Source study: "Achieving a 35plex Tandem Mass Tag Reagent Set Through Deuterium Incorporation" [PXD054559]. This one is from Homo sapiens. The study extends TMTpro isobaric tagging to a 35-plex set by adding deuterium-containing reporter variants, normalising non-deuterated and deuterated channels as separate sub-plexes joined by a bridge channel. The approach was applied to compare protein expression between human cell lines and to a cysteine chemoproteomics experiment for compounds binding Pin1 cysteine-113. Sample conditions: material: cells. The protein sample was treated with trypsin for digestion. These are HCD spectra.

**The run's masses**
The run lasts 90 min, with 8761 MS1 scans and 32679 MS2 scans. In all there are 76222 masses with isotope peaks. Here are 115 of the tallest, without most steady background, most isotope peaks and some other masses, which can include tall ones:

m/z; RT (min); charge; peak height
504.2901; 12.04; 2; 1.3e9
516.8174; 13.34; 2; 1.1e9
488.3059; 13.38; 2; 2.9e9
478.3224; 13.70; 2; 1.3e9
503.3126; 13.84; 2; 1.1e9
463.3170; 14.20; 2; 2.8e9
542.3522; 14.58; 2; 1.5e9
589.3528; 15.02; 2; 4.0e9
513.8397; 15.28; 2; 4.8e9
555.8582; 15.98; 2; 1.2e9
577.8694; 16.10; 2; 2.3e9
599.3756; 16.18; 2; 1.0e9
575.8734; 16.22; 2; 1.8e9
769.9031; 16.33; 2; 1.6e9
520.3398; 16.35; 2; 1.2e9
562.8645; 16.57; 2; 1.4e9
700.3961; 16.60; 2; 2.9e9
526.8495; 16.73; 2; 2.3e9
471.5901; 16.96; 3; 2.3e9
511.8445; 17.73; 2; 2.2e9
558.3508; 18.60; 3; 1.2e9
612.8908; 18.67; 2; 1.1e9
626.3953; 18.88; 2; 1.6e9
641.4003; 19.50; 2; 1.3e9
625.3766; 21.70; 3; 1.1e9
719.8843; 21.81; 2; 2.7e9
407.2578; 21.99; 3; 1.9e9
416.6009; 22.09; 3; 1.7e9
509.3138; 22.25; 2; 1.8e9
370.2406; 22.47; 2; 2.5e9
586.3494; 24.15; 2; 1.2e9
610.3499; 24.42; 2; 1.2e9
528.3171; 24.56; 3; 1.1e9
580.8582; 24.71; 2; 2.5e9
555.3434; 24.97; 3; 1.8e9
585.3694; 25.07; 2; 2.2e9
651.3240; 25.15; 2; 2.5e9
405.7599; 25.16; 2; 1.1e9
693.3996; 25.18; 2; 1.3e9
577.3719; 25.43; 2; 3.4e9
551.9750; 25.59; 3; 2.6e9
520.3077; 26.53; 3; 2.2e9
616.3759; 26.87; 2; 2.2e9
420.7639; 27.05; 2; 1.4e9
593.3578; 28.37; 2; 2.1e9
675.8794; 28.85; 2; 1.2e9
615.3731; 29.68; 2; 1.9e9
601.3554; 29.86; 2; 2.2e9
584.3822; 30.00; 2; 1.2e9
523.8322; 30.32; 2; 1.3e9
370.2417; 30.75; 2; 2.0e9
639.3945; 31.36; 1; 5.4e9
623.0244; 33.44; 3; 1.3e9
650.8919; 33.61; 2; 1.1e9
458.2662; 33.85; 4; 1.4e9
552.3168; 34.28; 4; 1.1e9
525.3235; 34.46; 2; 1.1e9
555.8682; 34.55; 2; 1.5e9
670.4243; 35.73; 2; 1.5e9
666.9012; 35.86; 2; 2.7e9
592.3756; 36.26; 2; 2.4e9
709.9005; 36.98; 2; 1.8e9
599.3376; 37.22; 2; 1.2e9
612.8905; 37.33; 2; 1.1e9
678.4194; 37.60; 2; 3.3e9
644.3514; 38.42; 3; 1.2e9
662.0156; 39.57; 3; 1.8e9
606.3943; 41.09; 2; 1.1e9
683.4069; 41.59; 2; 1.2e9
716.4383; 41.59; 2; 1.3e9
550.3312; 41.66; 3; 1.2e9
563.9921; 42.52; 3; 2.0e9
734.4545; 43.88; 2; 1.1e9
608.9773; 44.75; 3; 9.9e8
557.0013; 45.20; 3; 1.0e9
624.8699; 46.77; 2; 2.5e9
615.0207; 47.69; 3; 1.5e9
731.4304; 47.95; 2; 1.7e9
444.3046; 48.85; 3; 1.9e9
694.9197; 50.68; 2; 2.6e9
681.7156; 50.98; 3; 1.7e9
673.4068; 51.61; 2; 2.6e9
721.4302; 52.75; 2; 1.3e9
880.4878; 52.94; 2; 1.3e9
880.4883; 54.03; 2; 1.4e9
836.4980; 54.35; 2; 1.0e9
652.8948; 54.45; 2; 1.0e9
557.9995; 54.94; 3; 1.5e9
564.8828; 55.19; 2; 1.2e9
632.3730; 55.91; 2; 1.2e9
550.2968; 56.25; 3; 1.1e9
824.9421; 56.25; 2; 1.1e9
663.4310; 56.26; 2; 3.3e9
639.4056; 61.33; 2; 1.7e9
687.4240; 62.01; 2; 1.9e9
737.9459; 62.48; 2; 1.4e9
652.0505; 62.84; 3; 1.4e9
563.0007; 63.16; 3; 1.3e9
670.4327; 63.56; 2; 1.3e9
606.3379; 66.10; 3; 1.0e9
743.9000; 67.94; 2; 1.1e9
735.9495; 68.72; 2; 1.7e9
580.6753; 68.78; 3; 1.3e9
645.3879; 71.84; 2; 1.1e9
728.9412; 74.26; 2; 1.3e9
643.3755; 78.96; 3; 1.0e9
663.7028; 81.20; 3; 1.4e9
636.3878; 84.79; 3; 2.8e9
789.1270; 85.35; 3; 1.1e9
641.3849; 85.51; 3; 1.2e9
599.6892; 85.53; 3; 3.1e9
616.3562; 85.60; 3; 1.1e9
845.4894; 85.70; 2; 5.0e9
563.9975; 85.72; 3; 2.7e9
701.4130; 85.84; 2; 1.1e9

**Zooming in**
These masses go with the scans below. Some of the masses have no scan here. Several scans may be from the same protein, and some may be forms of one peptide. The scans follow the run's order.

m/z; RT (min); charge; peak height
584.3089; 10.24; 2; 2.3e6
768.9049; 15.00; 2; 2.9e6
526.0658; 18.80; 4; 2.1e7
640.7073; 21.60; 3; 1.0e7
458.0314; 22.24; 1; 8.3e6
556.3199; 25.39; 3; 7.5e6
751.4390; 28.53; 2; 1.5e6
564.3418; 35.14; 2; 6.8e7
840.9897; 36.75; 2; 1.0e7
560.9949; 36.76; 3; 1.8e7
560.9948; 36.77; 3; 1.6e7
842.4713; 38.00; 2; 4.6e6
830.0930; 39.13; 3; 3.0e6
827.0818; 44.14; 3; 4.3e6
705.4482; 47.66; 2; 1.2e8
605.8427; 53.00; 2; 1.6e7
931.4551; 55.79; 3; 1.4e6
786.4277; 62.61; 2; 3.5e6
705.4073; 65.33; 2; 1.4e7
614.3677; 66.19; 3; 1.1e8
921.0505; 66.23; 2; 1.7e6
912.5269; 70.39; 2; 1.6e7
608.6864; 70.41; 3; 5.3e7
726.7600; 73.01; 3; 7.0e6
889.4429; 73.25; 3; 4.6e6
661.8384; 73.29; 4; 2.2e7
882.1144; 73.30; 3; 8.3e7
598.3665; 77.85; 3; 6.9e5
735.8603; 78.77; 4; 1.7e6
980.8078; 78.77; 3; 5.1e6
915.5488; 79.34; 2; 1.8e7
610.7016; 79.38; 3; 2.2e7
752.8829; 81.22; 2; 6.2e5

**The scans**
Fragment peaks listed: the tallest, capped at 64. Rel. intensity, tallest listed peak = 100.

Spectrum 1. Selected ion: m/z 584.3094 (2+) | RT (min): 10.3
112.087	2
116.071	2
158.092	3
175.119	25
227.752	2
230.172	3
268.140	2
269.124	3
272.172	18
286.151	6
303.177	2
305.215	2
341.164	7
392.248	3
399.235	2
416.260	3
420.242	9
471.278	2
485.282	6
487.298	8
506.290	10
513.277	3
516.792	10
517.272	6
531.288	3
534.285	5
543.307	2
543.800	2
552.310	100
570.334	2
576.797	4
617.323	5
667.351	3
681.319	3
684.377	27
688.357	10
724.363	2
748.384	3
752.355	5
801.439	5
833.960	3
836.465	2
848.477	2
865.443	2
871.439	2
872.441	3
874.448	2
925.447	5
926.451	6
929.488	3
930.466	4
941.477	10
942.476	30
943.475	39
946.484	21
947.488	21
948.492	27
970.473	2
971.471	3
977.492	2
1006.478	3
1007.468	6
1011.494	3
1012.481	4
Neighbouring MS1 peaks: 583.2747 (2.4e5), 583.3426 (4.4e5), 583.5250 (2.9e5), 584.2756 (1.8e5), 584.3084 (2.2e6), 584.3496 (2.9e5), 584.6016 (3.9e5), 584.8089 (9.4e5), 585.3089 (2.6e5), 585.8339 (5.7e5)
Leading candidate: (tmtpro)-DNM(ox)ALQR
Reliability: firm
Matched peaks: R-NH3 immonium (112.09); y1-NH3 (158.09); y1 (175.12); y2-NH3 (286.15); y2 (303.18); intact tag (305.22); a1 (392.25); y3-NH3 (399.24); y3 (416.26); b1 (420.24); y4 (487.30); a2 (506.29); b2 (534.29); precursor-CH4SO^2+ (552.31); y5-CH4SO (570.33); b3-CH4SO (617.32); b3 (681.32); y6-CH4SO (684.38); b4-CH4SO (688.36); a4 (724.36); y6 (748.38); b4 (752.36); b5-CH4SO (801.44); b5 (865.44)

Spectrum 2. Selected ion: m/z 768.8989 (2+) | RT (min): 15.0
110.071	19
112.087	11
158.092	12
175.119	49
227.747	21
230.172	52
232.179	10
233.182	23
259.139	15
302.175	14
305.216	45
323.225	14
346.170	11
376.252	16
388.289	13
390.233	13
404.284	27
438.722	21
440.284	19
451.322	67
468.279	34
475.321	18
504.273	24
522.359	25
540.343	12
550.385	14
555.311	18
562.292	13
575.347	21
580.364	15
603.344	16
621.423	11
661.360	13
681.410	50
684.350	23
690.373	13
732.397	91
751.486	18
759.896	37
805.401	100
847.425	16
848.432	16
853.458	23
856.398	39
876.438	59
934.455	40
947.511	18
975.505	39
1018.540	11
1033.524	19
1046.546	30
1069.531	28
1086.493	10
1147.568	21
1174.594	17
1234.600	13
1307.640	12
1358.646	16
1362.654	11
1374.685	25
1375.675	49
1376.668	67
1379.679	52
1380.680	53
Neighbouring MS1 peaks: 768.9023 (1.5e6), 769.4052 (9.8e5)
Leading candidate: (tmtpro)-YSEGDTEK(tmtpro)
Reliability: good
Matched peaks: intact tag (305.22); a1 (440.28); y1 (451.32); b1 (468.28); b2 (555.31); y2 (580.36); y3 (681.41); b3 (684.35); precursor-H2O^2+ (759.90); y5 (853.46); b5 (856.40); y7 (1069.53); b7 (1086.49)

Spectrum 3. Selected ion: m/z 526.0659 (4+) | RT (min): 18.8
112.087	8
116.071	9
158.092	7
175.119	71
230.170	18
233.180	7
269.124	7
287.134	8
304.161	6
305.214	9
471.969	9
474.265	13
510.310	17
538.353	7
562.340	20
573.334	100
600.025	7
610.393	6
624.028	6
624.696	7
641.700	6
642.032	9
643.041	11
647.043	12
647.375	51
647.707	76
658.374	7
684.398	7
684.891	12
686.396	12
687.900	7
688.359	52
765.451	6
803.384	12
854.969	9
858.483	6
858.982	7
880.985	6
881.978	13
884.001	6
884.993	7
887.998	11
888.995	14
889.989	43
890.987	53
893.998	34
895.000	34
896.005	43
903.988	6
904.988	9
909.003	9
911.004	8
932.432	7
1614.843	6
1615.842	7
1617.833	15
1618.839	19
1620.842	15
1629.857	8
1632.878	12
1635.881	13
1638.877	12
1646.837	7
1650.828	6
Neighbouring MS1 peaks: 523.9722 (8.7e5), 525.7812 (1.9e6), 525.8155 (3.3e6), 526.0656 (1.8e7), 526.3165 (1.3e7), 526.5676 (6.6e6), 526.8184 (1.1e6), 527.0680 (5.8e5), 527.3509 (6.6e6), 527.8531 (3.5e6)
Leading candidate: (tmtpro)-K(tmtpro)K(tmtpro)EDDVGIER
Reliability: firm
Matched peaks: R-NH3 immonium (112.09); y1-NH3 (158.09); y1 (175.12); y2-NH3 (287.13); y2 (304.16); intact tag (305.21); b4^3+ (471.97); y4 (474.27); b5^3+ (510.31); b7^3+ (562.34); y5 (573.33); b8^3+ (600.03); b9^3+ (643.04); y6 (688.36); y7 (803.38); y8 (932.43)

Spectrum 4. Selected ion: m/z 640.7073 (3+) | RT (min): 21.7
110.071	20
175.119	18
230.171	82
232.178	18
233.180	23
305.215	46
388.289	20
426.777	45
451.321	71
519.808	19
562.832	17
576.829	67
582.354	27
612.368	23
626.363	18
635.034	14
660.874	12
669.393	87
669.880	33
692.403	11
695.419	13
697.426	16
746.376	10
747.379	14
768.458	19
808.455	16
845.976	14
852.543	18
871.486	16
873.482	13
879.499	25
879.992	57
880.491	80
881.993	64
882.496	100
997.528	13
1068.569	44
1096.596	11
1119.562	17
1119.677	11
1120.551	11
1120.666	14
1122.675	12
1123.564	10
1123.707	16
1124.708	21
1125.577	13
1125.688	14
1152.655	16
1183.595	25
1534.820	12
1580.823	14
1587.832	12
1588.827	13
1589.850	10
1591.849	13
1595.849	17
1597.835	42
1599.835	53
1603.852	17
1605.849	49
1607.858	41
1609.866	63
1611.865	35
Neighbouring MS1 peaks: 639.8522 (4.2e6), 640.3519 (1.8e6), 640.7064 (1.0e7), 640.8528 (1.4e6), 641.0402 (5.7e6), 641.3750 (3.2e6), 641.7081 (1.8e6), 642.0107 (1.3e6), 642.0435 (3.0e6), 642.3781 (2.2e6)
Leading candidate: (tmtpro)-K(tmtpro)DGENVSMK(tmtpro)
Reliability: firm
Matched peaks: intact tag (305.22); b2^2+ (426.78); y1 (451.32); b4^2+ (519.81); b5^2+ (576.83); b6^2+ (626.36); precursor-NH3^3+ (635.03); b7-H2O^2+ (660.87); y3 (669.39); b7^2+ (669.88); y4 (768.46); b2 (852.54); y5 (882.50); y7 (1068.57); b5 (1152.66); y8 (1183.60)

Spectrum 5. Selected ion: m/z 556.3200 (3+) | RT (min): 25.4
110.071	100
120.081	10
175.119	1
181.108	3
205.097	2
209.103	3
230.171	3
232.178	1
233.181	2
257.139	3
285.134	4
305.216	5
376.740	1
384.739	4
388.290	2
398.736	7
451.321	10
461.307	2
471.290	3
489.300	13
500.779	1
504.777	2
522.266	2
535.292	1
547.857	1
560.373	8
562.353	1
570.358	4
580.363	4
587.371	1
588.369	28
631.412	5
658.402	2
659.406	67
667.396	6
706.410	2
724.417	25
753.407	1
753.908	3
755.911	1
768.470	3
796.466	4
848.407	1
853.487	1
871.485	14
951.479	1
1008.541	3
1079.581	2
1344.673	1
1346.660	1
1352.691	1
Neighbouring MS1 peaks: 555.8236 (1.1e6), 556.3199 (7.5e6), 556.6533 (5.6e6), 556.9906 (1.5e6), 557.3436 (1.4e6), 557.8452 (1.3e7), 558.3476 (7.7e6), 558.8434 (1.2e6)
Leading candidate: (tmtpro)-PSVAHFGSEK(tmtpro)
Reliability: firm
Matched peaks: H immonium (110.07); F immonium (120.08); int AH-CO (181.11); int FG (205.10); int AH (209.10); int HF-CO (257.14); int HF (285.13); intact tag (305.22); b5^2+ (398.74); y1 (451.32); a2 (461.31); b2-H2O (471.29); b2 (489.30); b7^2+ (500.78); y6^2+ (504.78); b8-H2O^2+ (535.29); a3 (560.37); y2-H2O (562.35); b3-H2O (570.36); y2 (580.36); b3 (588.37); a4 (631.41); b4 (659.41); y3 (667.40); y4-H2O (706.41); y4 (724.42); a5 (768.47); b5 (796.47); y5 (871.49); y6 (1008.54); y7 (1079.58)

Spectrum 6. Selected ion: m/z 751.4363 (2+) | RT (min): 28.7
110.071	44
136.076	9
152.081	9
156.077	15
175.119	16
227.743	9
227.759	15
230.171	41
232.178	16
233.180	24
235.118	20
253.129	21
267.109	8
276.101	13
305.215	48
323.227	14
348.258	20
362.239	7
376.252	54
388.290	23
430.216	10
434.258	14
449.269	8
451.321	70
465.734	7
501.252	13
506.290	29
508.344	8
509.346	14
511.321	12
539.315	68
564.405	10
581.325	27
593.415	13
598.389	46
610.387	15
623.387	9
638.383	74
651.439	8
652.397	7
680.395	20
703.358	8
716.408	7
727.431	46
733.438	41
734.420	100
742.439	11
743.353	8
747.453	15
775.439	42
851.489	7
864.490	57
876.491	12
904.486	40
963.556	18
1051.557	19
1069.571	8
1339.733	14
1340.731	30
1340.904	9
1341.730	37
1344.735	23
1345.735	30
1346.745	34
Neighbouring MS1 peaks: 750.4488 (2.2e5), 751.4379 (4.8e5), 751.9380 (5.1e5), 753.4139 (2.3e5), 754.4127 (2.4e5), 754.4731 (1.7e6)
Leading candidate: (tmtpro)-AYVHEFK(tmtpro)
Reliability: firm
Matched peaks: H immonium (110.07); Y immonium (136.08); int HE (267.11); intact tag (305.22); a1 (348.26); b1 (376.25); y1 (451.32); a2 (511.32); b2 (539.32); y2 (598.39); a3 (610.39); b3 (638.38); y3 (727.43); b4 (775.44); y4 (864.49); a5 (876.49); b5 (904.49); y5 (963.56); b6 (1051.56)

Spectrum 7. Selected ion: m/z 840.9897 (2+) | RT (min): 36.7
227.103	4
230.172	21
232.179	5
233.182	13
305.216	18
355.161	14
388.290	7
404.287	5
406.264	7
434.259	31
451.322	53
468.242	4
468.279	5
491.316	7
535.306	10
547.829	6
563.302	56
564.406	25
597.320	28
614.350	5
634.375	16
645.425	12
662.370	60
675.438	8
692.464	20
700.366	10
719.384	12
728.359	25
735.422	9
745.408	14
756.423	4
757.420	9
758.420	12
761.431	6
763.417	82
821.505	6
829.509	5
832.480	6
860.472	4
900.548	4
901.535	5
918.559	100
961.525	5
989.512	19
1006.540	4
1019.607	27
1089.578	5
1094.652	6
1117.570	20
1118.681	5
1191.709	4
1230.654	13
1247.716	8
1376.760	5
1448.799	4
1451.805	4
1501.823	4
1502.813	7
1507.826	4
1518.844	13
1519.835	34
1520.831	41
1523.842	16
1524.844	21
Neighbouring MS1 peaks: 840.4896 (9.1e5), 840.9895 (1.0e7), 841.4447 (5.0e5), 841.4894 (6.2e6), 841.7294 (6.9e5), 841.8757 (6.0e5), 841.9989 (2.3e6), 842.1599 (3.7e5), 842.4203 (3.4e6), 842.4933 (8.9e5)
Leading candidate: (tmtpro)-EEVTPEQLK(tmtpro)
Reliability: firm
Matched peaks: int PE (227.10); intact tag (305.22); int PEQ (355.16); a1 (406.26); b1 (434.26); y1 (451.32); a2 (535.31); b2 (563.30); y2 (564.41); a3 (634.38); b3 (662.37); y3-NH3 (675.44); y3 (692.46); a4 (735.42); b4-H2O (745.41); b4 (763.42); y4 (821.51); precursor-NH3^2+ (832.48); b5 (860.47); y5-H2O (900.55); y5-NH3 (901.54); y5 (918.56); a6 (961.53); b6 (989.51); y6 (1019.61); a7 (1089.58); b7 (1117.57); y7 (1118.68); b8 (1230.65); y8 (1247.72)
Looks chimeric with: (tmtpro)-VSPPPAPSPPK(tmtpro), charge 2, m/z 841.51; its peaks: b2 (491.32); y3 (645.43); y5 (829.51); y8 (1094.65); y9 (1191.71)

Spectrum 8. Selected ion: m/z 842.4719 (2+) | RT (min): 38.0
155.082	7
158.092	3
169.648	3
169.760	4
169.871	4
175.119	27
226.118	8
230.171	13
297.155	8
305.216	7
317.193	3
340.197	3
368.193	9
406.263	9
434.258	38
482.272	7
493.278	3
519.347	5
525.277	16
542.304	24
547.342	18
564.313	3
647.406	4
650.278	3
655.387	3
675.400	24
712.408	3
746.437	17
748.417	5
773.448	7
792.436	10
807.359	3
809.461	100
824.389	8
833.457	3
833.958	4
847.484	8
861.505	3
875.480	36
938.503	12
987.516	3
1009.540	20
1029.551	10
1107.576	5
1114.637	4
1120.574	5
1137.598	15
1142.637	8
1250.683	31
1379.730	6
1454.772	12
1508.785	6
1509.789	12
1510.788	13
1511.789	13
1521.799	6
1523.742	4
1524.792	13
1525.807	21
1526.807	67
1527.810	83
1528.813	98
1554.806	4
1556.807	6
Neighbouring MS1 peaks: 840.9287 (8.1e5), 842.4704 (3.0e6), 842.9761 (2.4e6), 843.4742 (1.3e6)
Leading candidate: (tmtpro)-ELQAEPGLPGAAAR
Reliability: firm
Matched peaks: int PG (155.08); y1-NH3 (158.09); y1 (175.12); int PGA (226.12); int PGAA (297.16); intact tag (305.22); y3 (317.19); int PGAAA (368.19); a1 (406.26); b1 (434.26); int PGLPGA (493.28); a2 (519.35); y6-NH3 (525.28); y6 (542.30); b2 (547.34); a3 (647.41); y7 (655.39); b3 (675.40); y8 (712.41); b4 (746.44); y9-NH3 (792.44); y9 (809.46); precursor-H2O^2+ (833.46); precursor-NH3^2+ (833.96); a5 (847.48); b5 (875.48); y10 (938.50); y11 (1009.54); b7 (1029.55); a8 (1114.64); y12-NH3 (1120.57); y12 (1137.60); b8 (1142.64); y13 (1250.68)

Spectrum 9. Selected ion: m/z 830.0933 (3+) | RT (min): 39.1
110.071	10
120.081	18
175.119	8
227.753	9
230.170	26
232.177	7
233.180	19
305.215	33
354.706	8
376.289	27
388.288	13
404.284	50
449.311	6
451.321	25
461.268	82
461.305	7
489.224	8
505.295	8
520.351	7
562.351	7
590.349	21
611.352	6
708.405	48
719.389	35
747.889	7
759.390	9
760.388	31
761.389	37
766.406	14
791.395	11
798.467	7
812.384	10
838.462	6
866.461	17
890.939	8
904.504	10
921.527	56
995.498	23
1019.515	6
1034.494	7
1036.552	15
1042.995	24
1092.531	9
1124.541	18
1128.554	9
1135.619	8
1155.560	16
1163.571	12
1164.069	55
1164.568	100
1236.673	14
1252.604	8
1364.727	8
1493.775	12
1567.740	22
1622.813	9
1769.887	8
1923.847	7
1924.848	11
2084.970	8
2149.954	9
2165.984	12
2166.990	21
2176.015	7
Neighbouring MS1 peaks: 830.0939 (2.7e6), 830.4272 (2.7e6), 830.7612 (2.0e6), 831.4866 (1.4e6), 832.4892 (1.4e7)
Leading candidate: (tmtpro)-VGEEFEEQTVDGRPC(cam)K(tmtpro)
Reliability: firm
Matched peaks: F immonium (120.08); intact tag (305.22); y3^2+ (354.71); a1 (376.29); b1 (404.28); y1 (451.32); y5^2+ (461.27); b2 (461.31); a3 (562.35); b3 (590.35); y2 (611.35); y3 (708.41); b4 (719.39); a5 (838.46); b5 (866.46); b13^2+ (890.94); y5-NH3 (904.50); y5 (921.53); b6 (995.50); y15-NH3^2+ (1034.49); y6 (1036.55); y15^2+ (1043.00); b7 (1124.54); y7 (1135.62); y8 (1236.67); b8 (1252.60); y9 (1364.73); y10 (1493.78); b11 (1567.74); y11 (1622.81); y12 (1769.89)

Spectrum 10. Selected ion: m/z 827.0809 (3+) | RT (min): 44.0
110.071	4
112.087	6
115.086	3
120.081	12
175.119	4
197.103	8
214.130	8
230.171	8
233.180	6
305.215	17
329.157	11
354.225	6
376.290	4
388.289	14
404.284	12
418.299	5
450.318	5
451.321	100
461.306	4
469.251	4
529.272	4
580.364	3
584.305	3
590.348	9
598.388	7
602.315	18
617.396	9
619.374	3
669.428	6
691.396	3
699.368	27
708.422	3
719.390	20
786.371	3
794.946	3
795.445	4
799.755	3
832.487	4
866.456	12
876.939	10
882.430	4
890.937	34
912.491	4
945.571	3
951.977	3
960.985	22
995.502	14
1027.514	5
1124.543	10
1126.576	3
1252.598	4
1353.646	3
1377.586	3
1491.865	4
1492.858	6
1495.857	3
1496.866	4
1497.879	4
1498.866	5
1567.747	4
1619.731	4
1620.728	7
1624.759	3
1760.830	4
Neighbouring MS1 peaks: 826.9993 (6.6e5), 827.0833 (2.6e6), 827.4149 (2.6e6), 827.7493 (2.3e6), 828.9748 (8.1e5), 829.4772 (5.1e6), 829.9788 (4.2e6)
Against scan 9, this peptide measures about 9.04 Da lighter. Recurring here: that scan's b4, b5, b6, b7, b8, b11, b13^2+ and y1. Moved by the same mass: scan 9's y2 to 602.32, y3 to 699.37, y5 to 912.49, y6 to 1027.51, y7 to 1126.58.
Leading candidate: (tmtpro)-VGEEFEEQTVDGRPC(triox)K(tmtpro)
Reliability: good
Matched peaks: R-NH3 immonium (112.09); F immonium (120.08); int GR (214.13); intact tag (305.22); int DGR (329.16); a1 (376.29); b1 (404.28); y1 (451.32); b2 (461.31); y2-H2O (584.31); b3 (590.35); y2 (602.32); a4 (691.40); y3 (699.37); b4 (719.39); b5 (866.46); b13-NH3^2+ (882.43); b13^2+ (890.94); y5 (912.49); b6 (995.50); y6 (1027.51); b7 (1124.54); y7 (1126.58); b8 (1252.60); b9 (1353.65); b11 (1567.75); b12 (1624.76); y12 (1760.83)

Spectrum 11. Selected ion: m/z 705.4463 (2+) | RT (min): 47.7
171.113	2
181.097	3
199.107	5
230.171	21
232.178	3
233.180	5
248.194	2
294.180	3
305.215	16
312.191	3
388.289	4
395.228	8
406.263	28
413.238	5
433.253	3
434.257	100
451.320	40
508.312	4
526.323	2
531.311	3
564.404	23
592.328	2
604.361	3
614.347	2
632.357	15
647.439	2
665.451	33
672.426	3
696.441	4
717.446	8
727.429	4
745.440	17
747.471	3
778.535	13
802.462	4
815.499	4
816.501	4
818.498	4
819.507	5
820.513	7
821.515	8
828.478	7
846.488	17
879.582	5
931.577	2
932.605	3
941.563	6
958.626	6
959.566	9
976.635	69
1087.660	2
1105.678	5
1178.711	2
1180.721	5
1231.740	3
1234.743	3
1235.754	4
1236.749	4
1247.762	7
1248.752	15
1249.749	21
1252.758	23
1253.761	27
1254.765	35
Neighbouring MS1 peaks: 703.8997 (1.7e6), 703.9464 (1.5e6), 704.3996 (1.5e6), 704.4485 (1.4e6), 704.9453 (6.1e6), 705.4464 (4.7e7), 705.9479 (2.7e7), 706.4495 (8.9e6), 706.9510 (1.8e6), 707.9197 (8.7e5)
Leading candidate: (tmtpro)-EPTLTLK(tmtpro)
Reliability: fair
Other candidates: (tmtpro)-EPTLTIK(tmtpro) - speculative
Leucine and isoleucine cannot be told apart here.
Matched peaks, assuming the first: int PT-CO (171.11); int PT-H2O (181.10); int PT (199.11); int PTL-H2O (294.18); intact tag (305.22); int PTL (312.19); a1 (406.26); int PTLT (413.24); b1 (434.26); y1 (451.32); int PTLTL (526.32); b2 (531.31); y2 (564.40); a3 (604.36); b3-H2O (614.35); b3 (632.36); y3-H2O (647.44); y3 (665.45); precursor-H2O^2+ (696.44); a4 (717.45); b4-H2O (727.43); b4 (745.44); y4 (778.54); a5 (818.50); b5-H2O (828.48); b5 (846.49); y5 (879.58); a6 (931.58); b6-H2O (941.56); y6-H2O (958.63); b6 (959.57); y6 (976.64)

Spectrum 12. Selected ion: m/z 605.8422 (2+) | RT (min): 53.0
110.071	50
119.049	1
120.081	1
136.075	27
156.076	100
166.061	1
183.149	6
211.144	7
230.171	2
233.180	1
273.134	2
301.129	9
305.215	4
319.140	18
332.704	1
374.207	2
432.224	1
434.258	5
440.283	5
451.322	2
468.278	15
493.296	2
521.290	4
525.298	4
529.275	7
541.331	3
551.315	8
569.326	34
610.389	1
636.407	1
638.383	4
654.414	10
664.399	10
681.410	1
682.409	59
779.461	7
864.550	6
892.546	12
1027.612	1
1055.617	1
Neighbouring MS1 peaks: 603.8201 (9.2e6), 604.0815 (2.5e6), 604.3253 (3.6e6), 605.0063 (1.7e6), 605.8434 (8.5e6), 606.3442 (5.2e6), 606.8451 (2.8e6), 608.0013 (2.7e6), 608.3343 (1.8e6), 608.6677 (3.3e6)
Leading candidate: (tmtpro)-YTLPLYH
Reliability: firm
Matched peaks: H immonium (110.07); Y immonium (136.08); y1 (156.08); int LP-CO (183.15); int LP (211.14); y2-H2O (301.13); intact tag (305.22); y2 (319.14); int PLY (374.21); y3 (432.22); a1 (440.28); b1 (468.28); y4 (529.28); a2 (541.33); b2-H2O (551.32); b2 (569.33); a3 (654.41); b3-H2O (664.40); b3 (682.41); b4 (779.46); a5 (864.55); b5 (892.55); a6 (1027.61); b6 (1055.62)

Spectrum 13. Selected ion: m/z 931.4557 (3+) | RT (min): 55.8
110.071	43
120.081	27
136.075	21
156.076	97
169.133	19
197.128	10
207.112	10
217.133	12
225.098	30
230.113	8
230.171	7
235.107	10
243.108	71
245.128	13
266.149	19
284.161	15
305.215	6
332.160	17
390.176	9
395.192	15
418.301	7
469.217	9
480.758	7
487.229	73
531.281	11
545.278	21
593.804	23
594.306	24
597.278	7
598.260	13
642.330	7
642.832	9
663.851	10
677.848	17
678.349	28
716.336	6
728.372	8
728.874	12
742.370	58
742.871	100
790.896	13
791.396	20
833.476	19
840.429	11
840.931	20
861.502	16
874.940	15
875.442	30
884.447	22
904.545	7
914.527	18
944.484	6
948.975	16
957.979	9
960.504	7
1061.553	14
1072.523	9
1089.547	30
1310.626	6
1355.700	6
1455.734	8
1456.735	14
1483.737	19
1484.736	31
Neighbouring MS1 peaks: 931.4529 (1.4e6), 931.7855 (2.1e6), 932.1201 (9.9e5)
Leading candidate: (tmtpro)-ERPGSEEPPAEPVSFYTQPFSH
Reliability: firm
Matched peaks: H immonium (110.07); F immonium (120.08); Y immonium (136.08); y1 (156.08); int PV-CO (169.13); int PV (197.13); int SF-CO (207.11); int PF-CO (217.13); y2-H2O (225.10); int TQ (230.11); int SF (235.11); y2 (243.11); int PF (245.13); int PPA (266.15); int PVS (284.16); intact tag (305.22); int PFS (332.16); y3 (390.18); int EPPA (395.19); y4-H2O (469.22); b6^2+ (480.76); y4 (487.23); b7^2+ (545.28); b8^2+ (593.80); b8^2+ isotope (594.31); y5-H2O (597.28); y5-NH3 (598.26); b9^2+ (642.33); b9^2+ isotope (642.83); b10^2+ (677.85); y6 (716.34); b11^2+ (742.37); b11^2+ isotope (742.87); b12^2+ (790.90); b12^2+ isotope (791.40); b13^2+ (840.43); b13^2+ isotope (840.93); b14-H2O^2+ (874.94); b14-H2O^2+ isotope (875.44); b15-NH3^2+ (948.98); b6 (960.50); a7 (1061.55); b7-NH3 (1072.52); b7 (1089.55); b21-NH3^2+ (1310.63); a11 (1455.73); b11 (1483.74); b11 isotope (1484.74)

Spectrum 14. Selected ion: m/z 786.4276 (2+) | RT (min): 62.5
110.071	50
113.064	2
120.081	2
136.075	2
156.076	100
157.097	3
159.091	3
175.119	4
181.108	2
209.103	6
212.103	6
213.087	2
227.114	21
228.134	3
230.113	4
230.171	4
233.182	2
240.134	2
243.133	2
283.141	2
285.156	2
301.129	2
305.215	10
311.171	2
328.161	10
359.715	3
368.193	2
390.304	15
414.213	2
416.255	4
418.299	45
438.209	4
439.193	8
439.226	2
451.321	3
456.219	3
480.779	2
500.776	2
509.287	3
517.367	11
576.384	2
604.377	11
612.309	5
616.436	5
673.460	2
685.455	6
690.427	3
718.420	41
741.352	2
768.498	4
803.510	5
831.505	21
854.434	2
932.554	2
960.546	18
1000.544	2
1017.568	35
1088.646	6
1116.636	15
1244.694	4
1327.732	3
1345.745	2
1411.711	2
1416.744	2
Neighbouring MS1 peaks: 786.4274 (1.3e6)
Leading candidate: (tmtpro)-IWNLEGVQTAH
Reliability: firm
Matched peaks: H immonium (110.07); y1 (156.08); int GV (157.10); W immonium (159.09); y2-H2O (209.10); int QT-H2O (212.10); y2 (227.11); int NL (228.13); int QT (230.11); int LE (243.13); int GVQ (285.16); int WN (301.13); intact tag (305.22); y3 (328.16); a1 (390.30); int WNL (414.21); b1 (418.30); y4-H2O (438.21); y4-NH3 (439.19); y4 (456.22); a2 (576.38); b2 (604.38); y6 (612.31); a3 (690.43); b3 (718.42); y7 (741.35); a4 (803.51); b4 (831.51); y8 (854.43); a5 (932.55); b5 (960.55); b6-NH3 (1000.54); b6 (1017.57); a7 (1088.65); b7 (1116.64); b8 (1244.69); b9-H2O (1327.73); b9 (1345.75)

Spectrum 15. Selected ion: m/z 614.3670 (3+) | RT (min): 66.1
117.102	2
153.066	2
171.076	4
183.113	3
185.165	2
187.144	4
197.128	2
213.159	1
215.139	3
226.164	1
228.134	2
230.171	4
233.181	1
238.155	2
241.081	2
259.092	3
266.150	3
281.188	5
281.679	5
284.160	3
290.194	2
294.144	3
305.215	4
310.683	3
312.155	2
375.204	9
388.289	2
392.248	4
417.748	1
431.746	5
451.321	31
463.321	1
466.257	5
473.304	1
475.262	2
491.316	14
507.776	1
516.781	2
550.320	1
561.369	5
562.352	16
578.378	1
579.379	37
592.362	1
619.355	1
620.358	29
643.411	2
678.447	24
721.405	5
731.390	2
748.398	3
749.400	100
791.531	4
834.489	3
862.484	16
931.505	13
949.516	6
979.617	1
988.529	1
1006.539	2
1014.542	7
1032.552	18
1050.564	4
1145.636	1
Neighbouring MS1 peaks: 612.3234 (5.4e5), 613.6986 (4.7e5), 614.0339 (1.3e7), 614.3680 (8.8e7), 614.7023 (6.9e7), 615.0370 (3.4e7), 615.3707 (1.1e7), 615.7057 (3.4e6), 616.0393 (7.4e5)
Leading candidate: (tmtpro)-SVEEISTLVQK(tmtpro)
Reliability: firm
Matched peaks: int LV-CO (185.17); int TL-CO (187.14); int TL-H2O (197.13); int LV (213.16); int TL (215.14); y1^2+ (226.16); int VQ (228.13); int EE-H2O (241.08); int EE (259.09); y2-NH3^2+ (281.68); y2^2+ (290.19); intact tag (305.22); b1 (392.25); y1 (451.32); a2 (463.32); b2-H2O (473.30); b2 (491.32); y2-H2O (561.37); y2-NH3 (562.35); y2 (579.38); a3 (592.36); b3 (620.36); y3 (678.45); a4 (721.41); b4-H2O (731.39); b4 (749.40); y4 (791.53); a5 (834.49); b5 (862.48); b6-H2O (931.51); b6 (949.52); y6 (979.62); b7-H2O (1032.55); b7 (1050.56); b8-H2O (1145.64)

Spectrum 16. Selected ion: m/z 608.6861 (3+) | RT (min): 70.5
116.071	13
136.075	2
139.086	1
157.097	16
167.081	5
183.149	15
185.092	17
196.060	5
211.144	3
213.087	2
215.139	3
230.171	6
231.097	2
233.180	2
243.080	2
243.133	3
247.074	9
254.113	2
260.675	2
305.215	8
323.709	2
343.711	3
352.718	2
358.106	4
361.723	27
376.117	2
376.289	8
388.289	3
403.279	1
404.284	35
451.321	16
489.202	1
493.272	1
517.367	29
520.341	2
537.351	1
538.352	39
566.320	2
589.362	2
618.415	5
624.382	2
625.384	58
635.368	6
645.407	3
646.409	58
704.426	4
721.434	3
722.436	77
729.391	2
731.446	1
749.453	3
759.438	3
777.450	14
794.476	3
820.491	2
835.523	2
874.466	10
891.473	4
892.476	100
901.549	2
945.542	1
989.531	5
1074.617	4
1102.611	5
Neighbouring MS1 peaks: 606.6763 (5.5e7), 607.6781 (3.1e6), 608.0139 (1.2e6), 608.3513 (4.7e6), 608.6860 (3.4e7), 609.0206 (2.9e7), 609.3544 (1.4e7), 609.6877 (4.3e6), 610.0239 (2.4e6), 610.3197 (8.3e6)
Leading candidate: (tmtpro)-VLEMDPLPSSK(tmtpro)
Reliability: firm
Matched peaks: int PS-CO (157.10); int PS-H2O (167.08); int PL-CO (183.15); int PS (185.09); int PL (211.14); int DP (213.09); int LE-CO (215.14); int LE (243.13); int MD (247.07); y2-H2O^2+ (260.68); intact tag (305.22); y4-H2O^2+ (352.72); int EMD-H2O (358.11); y4^2+ (361.72); int EMD (376.12); a1 (376.29); b1 (404.28); y1 (451.32); int LEMD (489.20); b2 (517.37); y2-H2O (520.34); y2 (538.35); a3 (618.42); y3 (625.38); b3 (646.41); y4-H2O (704.43); y4 (722.44); a4 (749.45); b4-H2O (759.44); b4 (777.45); y5 (835.52); b5-H2O (874.47); b5 (892.48); b6 (989.53); a7 (1074.62); b7 (1102.61)

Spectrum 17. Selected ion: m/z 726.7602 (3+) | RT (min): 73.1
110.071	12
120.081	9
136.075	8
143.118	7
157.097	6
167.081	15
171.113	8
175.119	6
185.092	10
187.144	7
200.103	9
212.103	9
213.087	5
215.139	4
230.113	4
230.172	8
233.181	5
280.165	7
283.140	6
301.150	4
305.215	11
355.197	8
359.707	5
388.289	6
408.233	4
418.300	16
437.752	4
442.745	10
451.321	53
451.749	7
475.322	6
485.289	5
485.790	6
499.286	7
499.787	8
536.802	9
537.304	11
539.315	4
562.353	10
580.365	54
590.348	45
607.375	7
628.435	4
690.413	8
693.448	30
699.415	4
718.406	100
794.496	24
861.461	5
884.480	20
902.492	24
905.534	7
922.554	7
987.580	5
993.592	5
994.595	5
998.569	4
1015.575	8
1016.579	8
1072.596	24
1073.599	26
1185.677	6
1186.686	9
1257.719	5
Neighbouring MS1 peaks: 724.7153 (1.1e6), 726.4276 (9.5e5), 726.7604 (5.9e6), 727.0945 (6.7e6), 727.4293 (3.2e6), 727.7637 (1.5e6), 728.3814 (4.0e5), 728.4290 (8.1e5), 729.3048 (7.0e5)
Leading candidate: (tmtpro)-LGDQPSIGLAQTLEK(tmtpro)
Reliability: firm
Matched peaks: int IG-CO (143.12); int PS-CO (157.10); int PS-H2O (167.08); int IG (171.11); int PS (185.09); int TL-CO (187.14); int AQ (200.10); int QT-H2O (212.10); int TL (215.14); int QT (230.11); int AQT-H2O (283.14); int AQT (301.15); intact tag (305.22); int PSIG (355.20); b1 (418.30); y1 (451.32); b2 (475.32); a3 (562.35); y2 (580.37); b3 (590.35); a4 (690.41); y3 (693.45); b4 (718.41); y4 (794.50); b6-H2O (884.48); b6 (902.49); y5-NH3 (905.53); y5 (922.55); a7 (987.58); y6 (993.59); y6 isotope (994.60); b7 (1015.58); b7 isotope (1016.58); b8 (1072.60); b8 isotope (1073.60); b9 (1185.68); b9 isotope (1186.69)

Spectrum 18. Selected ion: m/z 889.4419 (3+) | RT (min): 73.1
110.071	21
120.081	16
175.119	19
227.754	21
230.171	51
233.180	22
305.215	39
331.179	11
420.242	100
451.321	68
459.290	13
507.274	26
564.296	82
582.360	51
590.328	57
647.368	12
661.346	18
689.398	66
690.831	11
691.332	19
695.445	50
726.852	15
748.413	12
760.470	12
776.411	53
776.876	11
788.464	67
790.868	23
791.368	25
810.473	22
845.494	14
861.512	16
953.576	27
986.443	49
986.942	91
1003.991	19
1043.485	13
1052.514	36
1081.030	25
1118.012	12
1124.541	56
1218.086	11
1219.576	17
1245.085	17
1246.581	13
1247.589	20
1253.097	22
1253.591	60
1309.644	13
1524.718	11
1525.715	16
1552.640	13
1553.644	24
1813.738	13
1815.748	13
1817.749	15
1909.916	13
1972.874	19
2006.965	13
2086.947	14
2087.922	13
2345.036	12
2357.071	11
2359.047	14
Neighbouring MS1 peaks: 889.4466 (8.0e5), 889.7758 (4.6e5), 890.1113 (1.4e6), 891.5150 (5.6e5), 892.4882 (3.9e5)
Leading candidate: (tmtpro)-DSGPPPSTVSEAEFEDIMK(tmtpro) and a sodium ion in place of a proton (+21.982 Da), position not fixed by the fragments
Reliability: good
Matched peaks: F immonium (120.08); intact tag (305.22); b1 (420.24); y1 (451.32); b2 (507.27); b3 (564.30); y2 (582.36); b4 (661.35); y3 (695.45); y4 (810.47); y10 (1524.72); y10 isotope (1525.72)

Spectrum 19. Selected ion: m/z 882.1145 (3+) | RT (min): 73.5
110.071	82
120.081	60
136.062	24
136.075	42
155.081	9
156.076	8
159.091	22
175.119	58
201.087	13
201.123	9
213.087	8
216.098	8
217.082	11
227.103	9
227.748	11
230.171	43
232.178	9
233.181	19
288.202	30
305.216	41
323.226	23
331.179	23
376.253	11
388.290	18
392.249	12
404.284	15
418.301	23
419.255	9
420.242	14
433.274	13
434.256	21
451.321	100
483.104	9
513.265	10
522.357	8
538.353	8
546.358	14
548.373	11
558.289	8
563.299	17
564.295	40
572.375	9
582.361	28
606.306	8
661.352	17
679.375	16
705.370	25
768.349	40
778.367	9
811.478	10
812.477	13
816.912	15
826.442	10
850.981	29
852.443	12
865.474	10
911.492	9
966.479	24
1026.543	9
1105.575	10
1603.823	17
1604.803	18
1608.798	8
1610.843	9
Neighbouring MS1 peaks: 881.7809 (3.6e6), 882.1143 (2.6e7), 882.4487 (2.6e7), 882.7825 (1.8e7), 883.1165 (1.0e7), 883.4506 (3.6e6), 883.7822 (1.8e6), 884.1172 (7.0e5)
Relative to scan 18, this peptide measures about 21.98 Da lighter. Recurring here: that scan's b1, b3, b4, y1 and y2.
Leading candidate: (tmtpro)-DSGPPPSTVSEAEFEDIMK(tmtpro)
Reliability: good
Matched peaks: F immonium (120.08); intact tag (305.22); a1 (392.25); b1 (420.24); y1 (451.32); b3 (564.30); y2 (582.36); b4 (661.35)

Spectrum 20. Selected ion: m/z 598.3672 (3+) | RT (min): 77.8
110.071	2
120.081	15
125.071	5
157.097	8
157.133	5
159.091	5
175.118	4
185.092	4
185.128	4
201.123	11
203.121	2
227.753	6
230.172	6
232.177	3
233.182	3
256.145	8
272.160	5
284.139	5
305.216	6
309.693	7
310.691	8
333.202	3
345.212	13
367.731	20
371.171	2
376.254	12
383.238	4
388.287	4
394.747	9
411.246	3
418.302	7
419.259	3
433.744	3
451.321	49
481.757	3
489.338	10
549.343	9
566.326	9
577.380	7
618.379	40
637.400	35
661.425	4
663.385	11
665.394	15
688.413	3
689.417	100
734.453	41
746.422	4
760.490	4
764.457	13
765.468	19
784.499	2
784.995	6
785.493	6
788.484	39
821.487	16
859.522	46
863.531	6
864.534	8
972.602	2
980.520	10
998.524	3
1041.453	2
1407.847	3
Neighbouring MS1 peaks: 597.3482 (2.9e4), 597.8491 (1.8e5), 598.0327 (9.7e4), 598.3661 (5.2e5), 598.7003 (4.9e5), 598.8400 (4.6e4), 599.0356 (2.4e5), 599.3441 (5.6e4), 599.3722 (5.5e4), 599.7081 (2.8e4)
Leading candidate: (tmtpro)-AIEAVAISPWK(tmtpro)
Reliability: firm
Matched peaks: int SP-CO (157.10); int AI-CO (157.13); W immonium (159.09); int SP (185.09); int AI (185.13); int IS (201.12); int PW-CO (256.15); int AIS (272.16); int PW (284.14); intact tag (305.22); y2-NH3^2+ (310.69); y3^2+ (367.73); int SPW (371.17); b1 (376.25); y4^2+ (411.25); y1 (451.32); b2 (489.34); b3 (618.38); y2 (637.40); a4 (661.43); b4 (689.42); y3 (734.45); a5 (760.49); b5 (788.48); y4 (821.49); b6 (859.52); b7 (972.60)

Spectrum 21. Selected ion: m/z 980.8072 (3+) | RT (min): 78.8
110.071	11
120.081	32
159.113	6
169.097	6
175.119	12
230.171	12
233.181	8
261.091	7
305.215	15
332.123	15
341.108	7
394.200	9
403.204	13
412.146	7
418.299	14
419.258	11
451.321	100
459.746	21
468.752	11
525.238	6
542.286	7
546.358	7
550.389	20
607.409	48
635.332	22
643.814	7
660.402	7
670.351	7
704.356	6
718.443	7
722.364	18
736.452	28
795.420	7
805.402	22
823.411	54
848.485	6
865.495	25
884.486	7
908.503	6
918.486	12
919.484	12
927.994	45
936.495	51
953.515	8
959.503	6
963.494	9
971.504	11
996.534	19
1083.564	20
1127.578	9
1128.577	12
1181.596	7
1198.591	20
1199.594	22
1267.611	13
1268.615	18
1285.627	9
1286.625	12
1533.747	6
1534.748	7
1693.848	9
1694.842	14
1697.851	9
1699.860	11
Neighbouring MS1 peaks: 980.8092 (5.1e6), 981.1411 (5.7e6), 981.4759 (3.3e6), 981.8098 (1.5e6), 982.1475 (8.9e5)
Leading candidate: (tmtpro)-NSESTLFDSVEGDGAMMEEGVK(tmtpro)
Reliability: firm
Matched peaks: F immonium (120.08); int ME (261.09); intact tag (305.22); b1 (419.26); y1 (451.32); y2 (550.39); y3 (607.41); b3 (635.33); b4-H2O (704.36); y4-H2O (718.44); b4 (722.36); y4 (736.45); a5 (795.42); b5-H2O (805.40); b5 (823.41); y5 (865.50); a6 (908.50); b6-H2O (918.49); b6-H2O isotope (919.48); b6 (936.50); y6 (996.53); b7 (1083.56); y7 (1127.58); y7 isotope (1128.58); y8-NH3 (1181.60); b8 (1198.59); b8 isotope (1199.59); b9-H2O (1267.61); b9-H2O isotope (1268.62); b9 (1285.63); b9 isotope (1286.63)

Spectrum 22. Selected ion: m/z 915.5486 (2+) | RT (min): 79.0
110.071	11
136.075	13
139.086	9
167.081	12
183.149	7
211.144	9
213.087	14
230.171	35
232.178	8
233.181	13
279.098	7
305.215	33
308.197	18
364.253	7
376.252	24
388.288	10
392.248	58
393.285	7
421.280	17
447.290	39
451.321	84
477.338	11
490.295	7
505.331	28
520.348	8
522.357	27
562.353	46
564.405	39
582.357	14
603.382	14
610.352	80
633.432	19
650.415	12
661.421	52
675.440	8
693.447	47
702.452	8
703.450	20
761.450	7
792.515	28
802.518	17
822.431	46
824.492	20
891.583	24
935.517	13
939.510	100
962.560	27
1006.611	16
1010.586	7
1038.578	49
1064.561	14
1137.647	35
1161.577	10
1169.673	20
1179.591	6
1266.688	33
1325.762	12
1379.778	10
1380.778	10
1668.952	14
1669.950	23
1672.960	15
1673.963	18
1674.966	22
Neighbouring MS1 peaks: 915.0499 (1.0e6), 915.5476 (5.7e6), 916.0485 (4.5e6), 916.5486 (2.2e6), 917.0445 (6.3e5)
Leading candidate: (tmtpro)-SIGVYDVVELK(tmtpro)
Reliability: firm
Matched peaks: Y immonium (136.08); int YD (279.10); intact tag (305.22); a1 (364.25); b1 (392.25); y1 (451.32); a2 (477.34); b2 (505.33); b3 (562.35); y2 (564.41); b4 (661.42); y3-H2O (675.44); y3 (693.45); y4 (792.52); b5 (824.49); y5 (891.58); b6 (939.51); y6 (1006.61); a7 (1010.59); b7 (1038.58); b8 (1137.65); y7 (1169.67); b9 (1266.69); y9 (1325.76); b10 (1379.78); b10 isotope (1380.78)

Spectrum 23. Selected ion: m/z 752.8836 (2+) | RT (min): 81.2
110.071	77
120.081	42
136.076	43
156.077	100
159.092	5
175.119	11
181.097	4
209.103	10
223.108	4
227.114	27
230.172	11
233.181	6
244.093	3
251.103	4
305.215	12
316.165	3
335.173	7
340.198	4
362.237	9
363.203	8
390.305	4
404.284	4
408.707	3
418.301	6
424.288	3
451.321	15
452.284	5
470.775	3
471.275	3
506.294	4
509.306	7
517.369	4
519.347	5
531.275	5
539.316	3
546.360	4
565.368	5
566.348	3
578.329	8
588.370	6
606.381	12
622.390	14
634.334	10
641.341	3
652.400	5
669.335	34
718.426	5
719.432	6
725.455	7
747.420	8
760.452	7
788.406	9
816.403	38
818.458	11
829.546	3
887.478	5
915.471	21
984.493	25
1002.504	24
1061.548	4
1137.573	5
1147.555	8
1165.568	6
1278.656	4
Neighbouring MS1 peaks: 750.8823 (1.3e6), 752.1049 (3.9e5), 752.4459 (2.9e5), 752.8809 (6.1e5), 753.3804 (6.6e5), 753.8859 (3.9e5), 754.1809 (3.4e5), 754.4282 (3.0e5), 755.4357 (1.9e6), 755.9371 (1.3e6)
Leading candidate: (tmtpro)-GFC(cam)FVSYLAH
Reliability: firm
Matched peaks: H immonium (110.07); F immonium (120.08); Y immonium (136.08); y1 (156.08); y2-H2O (209.10); int SY-CO (223.11); y2 (227.11); int SY (251.10); intact tag (305.22); y3 (340.20); b1 (362.24); b2 (509.31); a3 (641.34); b3 (669.34); a4 (788.41); b4 (816.40); a5 (887.48); b5 (915.47); b6-H2O (984.49); b6 (1002.50); a7 (1137.57); b7-H2O (1147.56); b7 (1165.57); b8 (1278.66)

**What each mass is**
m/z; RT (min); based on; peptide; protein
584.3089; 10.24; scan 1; (tmtpro)-DNM(ox)ALQR; HSPA9
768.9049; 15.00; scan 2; (tmtpro)-YSEGDTEK(tmtpro); TTF1
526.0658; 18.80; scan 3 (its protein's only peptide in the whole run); (tmtpro)-K(tmtpro)K(tmtpro)EDDVGIER; ZC3H13 (rests on one peptide)
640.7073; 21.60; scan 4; (tmtpro)-K(tmtpro)DGENVSMK(tmtpro); STRBP
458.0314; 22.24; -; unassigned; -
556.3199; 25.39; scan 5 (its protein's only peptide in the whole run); (tmtpro)-PSVAHFGSEK(tmtpro); ZNF451 (rests on one peptide)
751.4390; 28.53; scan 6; (tmtpro)-AYVHEFK(tmtpro); RNPEP
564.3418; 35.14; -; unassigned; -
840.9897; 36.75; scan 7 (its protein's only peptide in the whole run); (tmtpro)-EEVTPEQLK(tmtpro); UTP11 (rests on one peptide)
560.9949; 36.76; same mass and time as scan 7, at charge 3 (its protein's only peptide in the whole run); (tmtpro)-EEVTPEQLK(tmtpro); UTP11 (rests on one peptide)
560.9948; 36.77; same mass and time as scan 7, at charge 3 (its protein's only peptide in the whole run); (tmtpro)-EEVTPEQLK(tmtpro); UTP11 (rests on one peptide)
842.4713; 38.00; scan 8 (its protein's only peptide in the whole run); (tmtpro)-ELQAEPGLPGAAAR; KIF7 (rests on one peptide)
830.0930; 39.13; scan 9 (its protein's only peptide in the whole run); (tmtpro)-VGEEFEEQTVDGRPC(cam)K(tmtpro); CRABP2 (rests on one peptide)
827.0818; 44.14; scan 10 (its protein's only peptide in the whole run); (tmtpro)-VGEEFEEQTVDGRPC(triox)K(tmtpro); CRABP2 (rests on one peptide)
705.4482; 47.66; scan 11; (tmtpro)-EPTLTLK(tmtpro) (I or L uncertain); STRBP (or a close relative)
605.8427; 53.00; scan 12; (tmtpro)-YTLPLYH; RNPEP
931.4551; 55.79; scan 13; (tmtpro)-ERPGSEEPPAEPVSFYTQPFSH; RNPEP
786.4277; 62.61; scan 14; (tmtpro)-IWNLEGVQTAH; NUP37
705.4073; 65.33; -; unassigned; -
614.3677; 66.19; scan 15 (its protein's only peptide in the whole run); (tmtpro)-SVEEISTLVQK(tmtpro); MRPL43 (or a close relative) (rests on one peptide)
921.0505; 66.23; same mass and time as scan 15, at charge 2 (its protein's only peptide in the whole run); (tmtpro)-SVEEISTLVQK(tmtpro); MRPL43 (or a close relative) (rests on one peptide)
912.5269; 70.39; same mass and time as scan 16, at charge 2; (tmtpro)-VLEMDPLPSSK(tmtpro); STRBP
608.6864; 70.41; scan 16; (tmtpro)-VLEMDPLPSSK(tmtpro); STRBP
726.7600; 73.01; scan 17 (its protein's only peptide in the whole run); (tmtpro)-LGDQPSIGLAQTLEK(tmtpro); MTO1 (rests on one peptide)
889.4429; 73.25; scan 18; (tmtpro)-DSGPPPSTVSEAEFEDIMK(tmtpro) with a sodium ion in place of a proton (+21.982 Da); the site is not settled; CPSF7
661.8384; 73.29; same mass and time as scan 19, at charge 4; (tmtpro)-DSGPPPSTVSEAEFEDIMK(tmtpro); CPSF7
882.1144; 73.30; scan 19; (tmtpro)-DSGPPPSTVSEAEFEDIMK(tmtpro); CPSF7
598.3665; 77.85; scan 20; (tmtpro)-AIEAVAISPWK(tmtpro); RNPEP
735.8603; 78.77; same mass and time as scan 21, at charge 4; (tmtpro)-NSESTLFDSVEGDGAMMEEGVK(tmtpro); TTF1
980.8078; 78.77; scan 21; (tmtpro)-NSESTLFDSVEGDGAMMEEGVK(tmtpro); TTF1
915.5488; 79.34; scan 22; (tmtpro)-SIGVYDVVELK(tmtpro); CPSF7
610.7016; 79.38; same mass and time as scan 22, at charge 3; (tmtpro)-SIGVYDVVELK(tmtpro); CPSF7
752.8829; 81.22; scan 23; (tmtpro)-GFC(cam)FVSYLAH; RNPEP

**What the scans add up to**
- Scans 2 and 21: 2 peptides of Transcription termination factor 1 (TTF1, Q15361). These scans cover residues 413-434 and 620-627 of its 905 residues.
- Scans 4, 11 and 16: 3 peptides of Spermatid perinuclear RNA-binding protein (STRBP, Q96SI9). These scans cover residues 155-161, 176-184 and 325-335 of its 672 residues. 1 of the peptides could also come from a close relative.
- Scans 6, 12, 13, 20 and 23: 5 peptides of Aminopeptidase B (RNPEP, Q9H4A4). These scans cover residues 96-117, 417-426, 440-446, 521-531 and 603-609 of its 650 residues.
- Scans 18, 19 and 22: 2 peptides of Cleavage and polyadenylation specificity factor subunit 7 (CPSF7, Q8N684). These scans cover residues 104-114 and 324-342 of its 471 residues.